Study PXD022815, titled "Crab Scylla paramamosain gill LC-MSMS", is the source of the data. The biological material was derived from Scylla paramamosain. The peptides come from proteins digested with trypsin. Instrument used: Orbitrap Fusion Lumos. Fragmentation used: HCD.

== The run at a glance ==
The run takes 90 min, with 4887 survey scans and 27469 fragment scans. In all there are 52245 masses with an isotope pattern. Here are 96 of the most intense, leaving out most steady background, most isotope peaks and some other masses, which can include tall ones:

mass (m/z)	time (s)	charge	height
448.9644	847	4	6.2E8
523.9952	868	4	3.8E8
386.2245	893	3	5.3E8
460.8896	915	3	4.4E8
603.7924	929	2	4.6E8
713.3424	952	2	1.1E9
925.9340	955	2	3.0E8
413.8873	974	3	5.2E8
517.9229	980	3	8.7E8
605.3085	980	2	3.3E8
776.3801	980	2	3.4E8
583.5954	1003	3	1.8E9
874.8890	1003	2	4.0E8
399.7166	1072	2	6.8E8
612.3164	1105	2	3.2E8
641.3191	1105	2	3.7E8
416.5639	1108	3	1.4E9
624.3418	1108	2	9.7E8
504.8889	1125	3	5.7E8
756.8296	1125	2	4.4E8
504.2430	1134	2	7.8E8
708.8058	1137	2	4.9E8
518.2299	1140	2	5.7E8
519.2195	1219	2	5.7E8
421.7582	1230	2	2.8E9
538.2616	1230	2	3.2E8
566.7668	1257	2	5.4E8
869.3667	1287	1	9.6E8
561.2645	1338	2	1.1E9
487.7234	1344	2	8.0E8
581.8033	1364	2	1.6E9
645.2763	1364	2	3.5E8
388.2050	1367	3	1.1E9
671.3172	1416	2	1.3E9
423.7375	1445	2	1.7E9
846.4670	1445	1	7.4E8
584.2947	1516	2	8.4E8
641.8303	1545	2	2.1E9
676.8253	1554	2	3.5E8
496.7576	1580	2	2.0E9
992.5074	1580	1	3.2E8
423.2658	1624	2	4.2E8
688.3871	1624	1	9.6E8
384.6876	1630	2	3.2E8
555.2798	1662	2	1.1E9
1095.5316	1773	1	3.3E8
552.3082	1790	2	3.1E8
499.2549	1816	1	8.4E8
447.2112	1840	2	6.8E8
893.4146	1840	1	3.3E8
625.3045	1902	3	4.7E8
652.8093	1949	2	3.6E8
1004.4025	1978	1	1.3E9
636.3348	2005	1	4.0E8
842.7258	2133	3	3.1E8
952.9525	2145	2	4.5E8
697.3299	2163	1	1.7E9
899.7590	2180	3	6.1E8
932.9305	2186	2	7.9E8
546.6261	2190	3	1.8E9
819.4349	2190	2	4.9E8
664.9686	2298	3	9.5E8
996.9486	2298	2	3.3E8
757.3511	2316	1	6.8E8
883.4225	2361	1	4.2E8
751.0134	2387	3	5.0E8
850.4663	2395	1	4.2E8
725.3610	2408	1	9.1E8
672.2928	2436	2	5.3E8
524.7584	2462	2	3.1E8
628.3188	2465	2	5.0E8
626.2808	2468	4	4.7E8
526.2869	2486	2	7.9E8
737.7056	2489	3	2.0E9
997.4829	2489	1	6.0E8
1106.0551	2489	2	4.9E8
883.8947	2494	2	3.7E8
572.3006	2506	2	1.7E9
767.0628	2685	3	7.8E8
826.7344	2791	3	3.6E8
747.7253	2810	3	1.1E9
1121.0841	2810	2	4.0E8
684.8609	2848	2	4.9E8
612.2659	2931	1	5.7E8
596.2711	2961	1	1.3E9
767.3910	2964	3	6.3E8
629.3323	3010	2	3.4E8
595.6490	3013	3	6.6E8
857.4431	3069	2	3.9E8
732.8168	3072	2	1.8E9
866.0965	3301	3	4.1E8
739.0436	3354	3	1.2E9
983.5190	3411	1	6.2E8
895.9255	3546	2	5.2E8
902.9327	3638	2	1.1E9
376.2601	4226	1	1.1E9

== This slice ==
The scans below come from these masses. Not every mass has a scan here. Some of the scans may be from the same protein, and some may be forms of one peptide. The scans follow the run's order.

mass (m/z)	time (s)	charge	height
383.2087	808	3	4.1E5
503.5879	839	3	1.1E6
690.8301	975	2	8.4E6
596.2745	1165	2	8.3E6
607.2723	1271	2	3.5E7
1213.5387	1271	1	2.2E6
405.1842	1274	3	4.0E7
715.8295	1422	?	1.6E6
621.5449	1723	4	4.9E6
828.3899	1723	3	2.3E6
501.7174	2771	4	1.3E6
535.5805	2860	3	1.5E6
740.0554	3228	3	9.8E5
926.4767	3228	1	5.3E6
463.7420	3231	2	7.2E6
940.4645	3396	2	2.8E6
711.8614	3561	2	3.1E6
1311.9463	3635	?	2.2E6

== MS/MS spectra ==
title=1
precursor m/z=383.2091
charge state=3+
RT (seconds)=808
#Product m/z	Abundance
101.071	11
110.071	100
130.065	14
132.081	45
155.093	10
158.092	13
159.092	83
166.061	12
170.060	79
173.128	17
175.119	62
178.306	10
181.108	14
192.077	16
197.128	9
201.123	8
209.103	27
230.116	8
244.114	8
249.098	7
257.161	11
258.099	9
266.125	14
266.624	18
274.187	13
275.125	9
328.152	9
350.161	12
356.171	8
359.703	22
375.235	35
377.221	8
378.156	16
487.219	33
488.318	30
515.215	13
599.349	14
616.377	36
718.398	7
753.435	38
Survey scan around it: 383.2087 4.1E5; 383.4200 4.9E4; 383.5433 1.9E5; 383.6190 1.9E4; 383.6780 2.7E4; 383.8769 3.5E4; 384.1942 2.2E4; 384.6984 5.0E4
Possible peptides:
#1 WAHHQLTVR (99%)
Protein: Tyrosinase copper-binding domain-containing protein (O3P69_004988, A0AAW0UDF1)
Peaks accounted for: 101.071 -> Imm-Q | 110.071 -> Imm-H | 158.092 -> y(1)-17 | 159.092 -> Imm-W | 173.128 -> TV-28 internal | 175.119 -> y(1) | 181.108 -> AH-28 internal | 201.123 -> TV internal | 209.103 -> AH internal | 257.161 -> y(2)-17 | 266.125 -> HQ internal | 266.624 -> b(4)(2+) | 274.187 -> y(2) | 275.125 -> HH internal | 375.235 -> y(3) | 377.221 -> y(6)(2+) | 488.318 -> y(4) | 599.349 -> y(5)-17 | 616.377 -> y(5) | 753.435 -> y(6)

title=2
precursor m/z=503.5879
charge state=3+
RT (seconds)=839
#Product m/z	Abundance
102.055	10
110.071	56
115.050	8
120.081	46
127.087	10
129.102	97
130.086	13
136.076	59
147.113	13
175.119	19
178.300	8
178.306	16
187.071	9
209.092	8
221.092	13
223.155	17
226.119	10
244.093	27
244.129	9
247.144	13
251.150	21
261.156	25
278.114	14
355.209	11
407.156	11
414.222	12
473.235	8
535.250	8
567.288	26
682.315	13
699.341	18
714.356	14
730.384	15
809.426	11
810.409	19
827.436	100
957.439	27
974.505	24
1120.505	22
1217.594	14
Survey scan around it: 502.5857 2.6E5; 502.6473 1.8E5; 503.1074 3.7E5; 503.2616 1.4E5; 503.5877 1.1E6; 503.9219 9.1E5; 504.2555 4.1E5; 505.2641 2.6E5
Possible peptides:
#1 KYGGEFPTRPDNK (99%)
Protein: Tyrosinase copper-binding domain-containing protein (O3P69_004988, A0AAW0UDF1)
Peaks accounted for: 102.055 -> Imm-E | 115.050 -> GG internal | 120.081 -> Imm-F | 129.102 -> y(1)-18 | 130.086 -> y(1)-17 | 136.076 -> Imm-Y | 147.113 -> y(1) | 187.071 -> GE internal | 221.092 -> YG internal | 244.093 -> GGE internal | 244.129 -> y(2)-17 | 261.156 -> y(2) | 278.114 -> YGG internal | 355.209 -> PTR internal | 407.156 -> YGGE internal | 414.222 -> y(7)(2+) | 473.235 -> y(4) | 535.250 -> b(5) | 567.288 -> b(10)(2+) | 682.315 -> b(6) | 730.384 -> y(6) | 809.426 -> y(7)-18 | 810.409 -> y(7)-17 | 827.436 -> y(7) | 974.505 -> y(8) | 1217.594 -> y(11)

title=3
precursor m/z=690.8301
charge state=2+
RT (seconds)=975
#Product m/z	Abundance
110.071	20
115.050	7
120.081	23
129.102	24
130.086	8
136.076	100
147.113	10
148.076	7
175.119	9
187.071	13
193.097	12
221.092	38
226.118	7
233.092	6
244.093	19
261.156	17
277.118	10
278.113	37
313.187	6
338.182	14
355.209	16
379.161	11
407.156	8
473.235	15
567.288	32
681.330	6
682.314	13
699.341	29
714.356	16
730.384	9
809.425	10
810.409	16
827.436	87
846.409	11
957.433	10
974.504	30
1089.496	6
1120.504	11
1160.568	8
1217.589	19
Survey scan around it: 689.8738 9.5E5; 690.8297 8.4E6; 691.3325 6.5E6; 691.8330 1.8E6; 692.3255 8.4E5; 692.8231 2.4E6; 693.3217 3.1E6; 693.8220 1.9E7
Against scan 2, the neutral mass is about 128.10 Da lighter. Recurring here: scan 2's y(1), y(2), y(4), y(6), y(7), y(8) and y(11). Shifted by that mass: scan 2's b(5) to 407.156 (b(4) here).
Possible peptides:
#1 YGGEFPTRPDNK (99%)
Protein: Tyrosinase copper-binding domain-containing protein (O3P69_004988, A0AAW0UDF1)
Peaks accounted for: 115.050 -> GG internal | 120.081 -> Imm-F | 129.102 -> y(1)-18 | 130.086 -> y(1)-17 | 136.076 -> Imm-Y | 147.113 -> y(1) | 187.071 -> GE internal | 193.097 -> a(2) | 221.092 -> b(2) | 244.093 -> GGE internal | 261.156 -> y(2) | 277.118 -> EF internal | 278.113 -> b(3) | 355.209 -> PTR internal | 379.161 -> a(4) | 407.156 -> b(4) | 473.235 -> y(4) | 567.288 -> PTRPD internal | 681.330 -> PTRPDN internal | 682.314 -> p-17(2+) | 730.384 -> y(6) | 809.425 -> y(7)-18 | 810.409 -> y(7)-17 | 827.436 -> y(7) | 974.504 -> y(8) | 1120.504 -> b(10) | 1160.568 -> y(10) | 1217.589 -> y(11)

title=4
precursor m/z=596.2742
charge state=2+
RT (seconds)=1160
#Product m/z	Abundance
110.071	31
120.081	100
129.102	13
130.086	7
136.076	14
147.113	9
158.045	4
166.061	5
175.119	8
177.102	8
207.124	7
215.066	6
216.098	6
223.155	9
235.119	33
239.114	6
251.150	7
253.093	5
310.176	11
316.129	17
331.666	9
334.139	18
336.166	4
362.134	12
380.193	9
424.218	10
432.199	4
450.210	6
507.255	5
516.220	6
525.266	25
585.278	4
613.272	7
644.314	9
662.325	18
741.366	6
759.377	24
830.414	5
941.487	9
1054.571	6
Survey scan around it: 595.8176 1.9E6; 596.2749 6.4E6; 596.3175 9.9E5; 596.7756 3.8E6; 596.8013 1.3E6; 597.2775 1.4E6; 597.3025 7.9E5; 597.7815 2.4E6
Possible peptides:
#1 [Formyl]-EGFAPHTNYK (90%)
Protein: Tyrosinase copper-binding domain-containing protein (O3P69_004988, A0AAW0UDF1)
Peaks accounted for: 110.071 -> Imm-H | 120.081 -> Imm-F | 129.102 -> y(1)-18 | 130.086 -> y(1)-17 | 136.076 -> Imm-Y | 147.113 -> y(1) | 158.045 -> b(1) | 207.124 -> PH-28 internal | 215.066 -> b(2) | 216.098 -> TN internal | 235.119 -> PH internal | 239.114 -> HT internal | 310.176 -> y(2) | 331.666 -> y(5)(2+) | 336.166 -> PHT internal | 362.134 -> b(3) | 380.193 -> y(6)(2+) | 424.218 -> y(3) | 450.210 -> PHTN internal | 507.255 -> y(4)-18 | 516.220 -> HTNY internal | 525.266 -> y(4) | 613.272 -> PHTNY internal | 644.314 -> y(5)-18 | 662.325 -> y(5) | 741.366 -> y(6)-18 | 759.377 -> y(6) | 830.414 -> y(7)

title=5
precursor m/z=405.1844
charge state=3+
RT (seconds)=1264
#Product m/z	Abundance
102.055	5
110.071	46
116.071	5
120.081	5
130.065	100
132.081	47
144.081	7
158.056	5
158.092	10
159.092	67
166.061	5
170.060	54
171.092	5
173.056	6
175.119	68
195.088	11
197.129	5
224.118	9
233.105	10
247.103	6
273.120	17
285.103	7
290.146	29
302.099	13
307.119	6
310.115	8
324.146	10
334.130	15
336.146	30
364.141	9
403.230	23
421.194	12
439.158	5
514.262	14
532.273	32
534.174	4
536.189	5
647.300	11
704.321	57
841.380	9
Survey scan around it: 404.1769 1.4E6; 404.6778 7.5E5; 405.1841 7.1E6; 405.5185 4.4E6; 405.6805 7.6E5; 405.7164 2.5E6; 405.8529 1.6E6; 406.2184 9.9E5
Possible peptides:
#1 WWHGDEIDR (99%)
Protein: Tyrosinase copper-binding domain-containing protein (O3P69_004988, A0AAW0UDF1)
Peaks accounted for: 102.055 -> Imm-E | 110.071 -> Imm-H | 158.092 -> y(1)-17 | 159.092 -> Imm-W | 173.056 -> GD internal | 175.119 -> y(1) | 195.088 -> HG internal | 273.120 -> y(2)-17 | 290.146 -> y(2) | 302.099 -> GDE internal | 310.115 -> HGD internal | 324.146 -> WH internal | 403.230 -> y(3) | 421.194 -> y(7)(2+) | 439.158 -> HGDE internal | 514.262 -> y(4)-18 | 532.273 -> y(4) | 647.300 -> y(5) | 704.321 -> y(6) | 841.380 -> y(7)

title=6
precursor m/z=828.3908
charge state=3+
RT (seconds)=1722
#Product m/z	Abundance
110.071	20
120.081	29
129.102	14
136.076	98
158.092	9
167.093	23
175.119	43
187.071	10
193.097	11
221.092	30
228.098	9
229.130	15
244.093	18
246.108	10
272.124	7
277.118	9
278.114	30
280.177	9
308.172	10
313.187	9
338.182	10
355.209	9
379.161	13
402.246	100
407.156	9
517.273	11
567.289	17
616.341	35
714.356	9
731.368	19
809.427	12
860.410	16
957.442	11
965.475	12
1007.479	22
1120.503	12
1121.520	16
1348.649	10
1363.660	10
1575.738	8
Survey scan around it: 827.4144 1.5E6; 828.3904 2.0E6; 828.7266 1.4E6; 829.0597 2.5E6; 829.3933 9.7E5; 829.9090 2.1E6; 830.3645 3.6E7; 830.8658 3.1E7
Relative to scan 3, the neutral mass is about 1102.50 Da heavier. Recurring here: that scan's b(2), b(3), b(4) and b(10). Shifted by that mass: scan 3's y(2) to 1363.660 (y(12) here), y(4) to 1575.738 (y(14) here).
Possible peptides:
#1 YGGEFPTRPDNKNFEDVDGVAR (99%)
Protein: Tyrosinase copper-binding domain-containing protein (O3P69_004988, A0AAW0UDF1)
Peaks accounted for: 120.081 -> Imm-F | 136.076 -> Imm-Y | 158.092 -> y(1)-17 | 175.119 -> y(1) | 187.071 -> GE internal | 193.097 -> a(2) | 221.092 -> b(2) | 229.130 -> y(2)-17 | 244.093 -> GGE internal | 272.124 -> VDG internal | 277.118 -> EF internal | 278.114 -> b(3) | 355.209 -> PTR internal | 379.161 -> a(4) | 402.246 -> y(4) | 407.156 -> b(4) | 517.273 -> y(5) | 567.289 -> PTRPD internal | 616.341 -> y(6) | 731.368 -> y(7) | 860.410 -> y(8) | 965.475 -> y(17)(2+) | 1007.479 -> y(9) | 1120.503 -> b(10) | 1121.520 -> y(10) | 1363.660 -> y(12) | 1575.738 -> y(14)

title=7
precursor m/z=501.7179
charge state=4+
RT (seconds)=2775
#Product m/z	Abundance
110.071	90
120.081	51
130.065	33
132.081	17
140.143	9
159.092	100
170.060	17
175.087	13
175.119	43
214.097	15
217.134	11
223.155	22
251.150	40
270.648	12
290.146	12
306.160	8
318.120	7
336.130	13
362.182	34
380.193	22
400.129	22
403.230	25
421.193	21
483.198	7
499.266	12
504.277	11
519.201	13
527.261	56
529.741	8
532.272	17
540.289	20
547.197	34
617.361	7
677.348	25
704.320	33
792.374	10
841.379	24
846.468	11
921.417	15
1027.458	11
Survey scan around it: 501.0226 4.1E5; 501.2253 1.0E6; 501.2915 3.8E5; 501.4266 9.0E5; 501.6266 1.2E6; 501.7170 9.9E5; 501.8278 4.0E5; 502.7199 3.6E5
Compared with scan 5, this peptide measures about 790.31 Da heavier. The peaks in common include scan 5's y(1), y(2), y(3), y(4), y(6), y(7) and y(7)(2+).
Possible peptides:
#1 HM[Oxidation]DFPFWWHGDEIDR (99%)
Protein: Tyrosinase copper-binding domain-containing protein (O3P69_004988, A0AAW0UDF1)
Peaks accounted for: 110.071 -> Imm-H | 120.081 -> Imm-F | 159.092 -> Imm-W | 175.119 -> y(1) | 290.146 -> y(2) | 336.130 -> b(3)-64 | 400.129 -> b(3) | 403.230 -> y(3) | 421.193 -> y(7)(2+) | 483.198 -> b(4)-64 | 519.201 -> a(4) | 532.272 -> y(4) | 547.197 -> b(4) | 704.320 -> y(6) | 841.379 -> y(7) | 1027.458 -> y(8)

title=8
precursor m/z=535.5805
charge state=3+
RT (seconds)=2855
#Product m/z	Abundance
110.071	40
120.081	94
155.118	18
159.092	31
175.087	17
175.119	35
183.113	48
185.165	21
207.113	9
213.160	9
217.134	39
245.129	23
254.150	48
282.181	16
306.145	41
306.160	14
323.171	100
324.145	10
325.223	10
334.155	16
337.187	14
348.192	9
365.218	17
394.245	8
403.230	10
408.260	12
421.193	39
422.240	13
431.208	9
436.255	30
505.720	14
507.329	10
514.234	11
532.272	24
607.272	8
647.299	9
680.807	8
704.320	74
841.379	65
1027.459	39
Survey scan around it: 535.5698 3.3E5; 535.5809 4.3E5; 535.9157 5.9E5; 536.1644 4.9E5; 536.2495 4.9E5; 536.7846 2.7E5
Against scan 5, this peptide measures about 391.19 Da heavier. Shared peaks include that scan's y(1), y(3), y(4), y(5), y(6), y(7) and y(7)(2+).
Possible peptides:
#1 FPFWWHGDEIDR (99%)
Protein: Tyrosinase copper-binding domain-containing protein (O3P69_004988, A0AAW0UDF1)
Peaks accounted for: 110.071 -> Imm-H | 120.081 -> Imm-F | 159.092 -> Imm-W | 175.119 -> y(1) | 217.134 -> a(2) | 245.129 -> b(2) | 306.160 -> FW-28 internal | 324.145 -> WH internal | 334.155 -> FW internal | 403.230 -> y(3) | 421.193 -> y(7)(2+) | 431.208 -> PFW internal | 505.720 -> y(8)-17(2+) | 514.234 -> y(8)(2+) | 532.272 -> y(4) | 607.272 -> y(9)(2+) | 647.299 -> y(5) | 680.807 -> y(10)(2+) | 704.320 -> y(6) | 841.379 -> y(7) | 1027.459 -> y(8)

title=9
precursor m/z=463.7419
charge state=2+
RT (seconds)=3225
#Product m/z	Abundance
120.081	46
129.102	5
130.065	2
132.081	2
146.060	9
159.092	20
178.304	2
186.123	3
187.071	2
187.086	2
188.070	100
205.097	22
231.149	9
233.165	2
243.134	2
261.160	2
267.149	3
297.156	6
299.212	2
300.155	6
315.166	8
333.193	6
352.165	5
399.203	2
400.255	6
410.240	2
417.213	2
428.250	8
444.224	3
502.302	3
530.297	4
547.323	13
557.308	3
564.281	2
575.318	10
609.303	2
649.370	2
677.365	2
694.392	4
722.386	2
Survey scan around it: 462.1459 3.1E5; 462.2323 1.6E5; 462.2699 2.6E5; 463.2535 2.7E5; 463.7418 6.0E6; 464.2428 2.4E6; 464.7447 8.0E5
Possible peptides:
#1 KGELFFW (99%)
Protein: Tyrosinase copper-binding domain-containing protein (O3P69_004988, A0AAW0UDF1)
Peaks accounted for: 120.081 -> Imm-F | 159.092 -> Imm-W | 186.123 -> b(2) | 187.086 -> y(1)-18 | 205.097 -> y(1) | 297.156 -> b(3)-18 | 300.155 -> GEL internal | 315.166 -> b(3) | 352.165 -> y(2) | 400.255 -> a(4) | 410.240 -> b(4)-18 | 428.250 -> b(4) | 547.323 -> a(5) | 557.308 -> b(5)-18 | 575.318 -> b(5) | 694.392 -> a(6) | 722.386 -> b(6)

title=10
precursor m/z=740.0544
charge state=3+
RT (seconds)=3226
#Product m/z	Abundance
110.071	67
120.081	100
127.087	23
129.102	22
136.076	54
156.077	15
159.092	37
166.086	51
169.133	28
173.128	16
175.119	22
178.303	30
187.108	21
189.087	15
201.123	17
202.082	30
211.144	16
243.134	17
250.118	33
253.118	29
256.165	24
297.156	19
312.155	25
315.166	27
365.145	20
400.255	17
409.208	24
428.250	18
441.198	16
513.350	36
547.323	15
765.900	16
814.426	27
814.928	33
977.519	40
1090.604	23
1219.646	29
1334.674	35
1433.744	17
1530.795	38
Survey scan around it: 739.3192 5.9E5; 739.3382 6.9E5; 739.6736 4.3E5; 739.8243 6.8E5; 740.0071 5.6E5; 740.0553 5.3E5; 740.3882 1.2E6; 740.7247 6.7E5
Possible peptides:
#1 LSNYLPPVDELYWDRPIK (98%)
Protein: Tyrosinase copper-binding domain-containing protein (O3P69_004988, A0AAW0UDF1)
Peaks accounted for: 129.102 -> y(1)-18 | 136.076 -> Imm-Y | 159.092 -> Imm-W | 173.128 -> a(2) | 201.123 -> b(2) | 297.156 -> b(3)-18 | 312.155 -> PVD internal | 315.166 -> b(3) | 365.145 -> SNY internal | 409.208 -> PPVD internal | 441.198 -> PVDE internal | 513.350 -> y(4) | 765.900 -> y(12)(2+) | 814.426 -> y(13)(2+) | 814.928 -> y(13)(2+) iso1 | 977.519 -> y(7) | 1090.604 -> y(8) | 1219.646 -> y(9) | 1334.674 -> y(10) | 1433.744 -> y(11) | 1530.795 -> y(12)

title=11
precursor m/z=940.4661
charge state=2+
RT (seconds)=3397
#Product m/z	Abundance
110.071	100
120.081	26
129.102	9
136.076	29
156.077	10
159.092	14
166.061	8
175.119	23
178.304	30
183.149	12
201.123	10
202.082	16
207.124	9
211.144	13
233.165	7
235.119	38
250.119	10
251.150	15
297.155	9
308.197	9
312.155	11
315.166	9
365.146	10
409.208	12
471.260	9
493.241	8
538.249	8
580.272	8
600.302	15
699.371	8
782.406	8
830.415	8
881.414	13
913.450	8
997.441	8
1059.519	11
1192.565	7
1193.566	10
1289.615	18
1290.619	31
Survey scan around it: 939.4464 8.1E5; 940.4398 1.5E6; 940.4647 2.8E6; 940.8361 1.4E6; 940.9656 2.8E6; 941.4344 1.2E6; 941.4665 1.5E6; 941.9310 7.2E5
Against scan 10, the neutral mass is about 338.22 Da lighter. Shared peaks include scan 10's b(2) and b(3). Shifted by that mass: scan 10's y(9) to 881.414 (y(6) here), y(12) to 1192.565 (y(9) here).
Possible peptides:
#1 LSNYLPPVDELYWDR (90%)
Protein: Tyrosinase copper-binding domain-containing protein (O3P69_004988, A0AAW0UDF1)
Peaks accounted for: 136.076 -> Imm-Y | 159.092 -> Imm-W | 175.119 -> y(1) | 201.123 -> b(2) | 297.155 -> b(3)-18 | 308.197 -> LPP internal | 312.155 -> PVD internal | 315.166 -> b(3) | 365.146 -> SNY internal | 409.208 -> PPVD internal | 471.260 -> YLPP internal | 538.249 -> PPVDE internal | 881.414 -> y(6) | 1192.565 -> y(9) | 1193.566 -> y(9) iso1 | 1289.615 -> y(10)

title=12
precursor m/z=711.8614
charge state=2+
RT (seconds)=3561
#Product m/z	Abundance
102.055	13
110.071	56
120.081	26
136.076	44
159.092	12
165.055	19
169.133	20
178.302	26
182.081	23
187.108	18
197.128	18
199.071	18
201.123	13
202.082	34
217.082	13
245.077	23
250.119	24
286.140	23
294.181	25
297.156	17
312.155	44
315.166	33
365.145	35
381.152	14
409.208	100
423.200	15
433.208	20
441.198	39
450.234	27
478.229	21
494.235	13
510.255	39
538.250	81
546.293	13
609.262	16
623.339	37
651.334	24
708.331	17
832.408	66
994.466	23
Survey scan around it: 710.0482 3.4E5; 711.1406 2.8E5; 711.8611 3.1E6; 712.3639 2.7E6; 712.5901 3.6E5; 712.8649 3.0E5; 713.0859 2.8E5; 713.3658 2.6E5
Relative to scan 11, the neutral mass is about 457.21 Da lighter. Shared peaks include scan 11's b(2) and b(3). Shifted by that mass: that scan's y(10) to 832.408 (y(7) here).
Possible peptides:
#1 LSNYLPPVDELY (80%)
Protein: Tyrosinase copper-binding domain-containing protein (O3P69_004988, A0AAW0UDF1), if the peptide is right
Peaks accounted for: 102.055 -> Imm-E | 136.076 -> Imm-Y | 182.081 -> y(1) | 201.123 -> b(2) | 297.156 -> b(3)-18 | 315.166 -> b(3) | 450.234 -> a(4) | 478.229 -> b(4) | 832.408 -> y(7)

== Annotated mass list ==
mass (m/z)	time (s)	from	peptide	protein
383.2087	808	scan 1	WAHHQLTVR	Tyrosinase copper-binding domain-containing protein (A0AAW0UDF1)
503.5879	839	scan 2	KYGGEFPTRPDNK	Tyrosinase copper-binding domain-containing protein (A0AAW0UDF1)
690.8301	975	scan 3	YGGEFPTRPDNK	Tyrosinase copper-binding domain-containing protein (A0AAW0UDF1)
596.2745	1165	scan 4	[Formyl]-EGFAPHTNYK	Tyrosinase copper-binding domain-containing protein (A0AAW0UDF1)
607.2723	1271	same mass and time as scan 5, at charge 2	WWHGDEIDR	Tyrosinase copper-binding domain-containing protein (A0AAW0UDF1)
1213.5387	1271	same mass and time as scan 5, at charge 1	WWHGDEIDR	Tyrosinase copper-binding domain-containing protein (A0AAW0UDF1)
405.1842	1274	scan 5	WWHGDEIDR	Tyrosinase copper-binding domain-containing protein (A0AAW0UDF1)
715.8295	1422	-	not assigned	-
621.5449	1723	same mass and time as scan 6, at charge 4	YGGEFPTRPDNKNFEDVDGVAR	Tyrosinase copper-binding domain-containing protein (A0AAW0UDF1)
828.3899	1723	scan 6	YGGEFPTRPDNKNFEDVDGVAR	Tyrosinase copper-binding domain-containing protein (A0AAW0UDF1)
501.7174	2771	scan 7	HM[Oxidation]DFPFWWHGDEIDR	Tyrosinase copper-binding domain-containing protein (A0AAW0UDF1)
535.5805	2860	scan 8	FPFWWHGDEIDR	Tyrosinase copper-binding domain-containing protein (A0AAW0UDF1)
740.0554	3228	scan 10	LSNYLPPVDELYWDRPIK	Tyrosinase copper-binding domain-containing protein (A0AAW0UDF1)
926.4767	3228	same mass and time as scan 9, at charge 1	KGELFFW	Tyrosinase copper-binding domain-containing protein (A0AAW0UDF1)
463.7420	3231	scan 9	KGELFFW	Tyrosinase copper-binding domain-containing protein (A0AAW0UDF1)
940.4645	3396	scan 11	LSNYLPPVDELYWDR	Tyrosinase copper-binding domain-containing protein (A0AAW0UDF1)
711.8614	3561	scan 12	LSNYLPPVDELY (uncertain)	Tyrosinase copper-binding domain-containing protein (A0AAW0UDF1), if the peptide is right
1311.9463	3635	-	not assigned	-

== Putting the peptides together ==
- Scans 1, 2, 3, 4, 5, 6, 7, 8, 9, 10 and 11: 11 peptides of Tyrosinase copper-binding domain-containing protein (O3P69_004988, A0AAW0UDF1). These scans cover residues 214-243 and 249-298 of its 834 residues. Scan 12 may belong here too.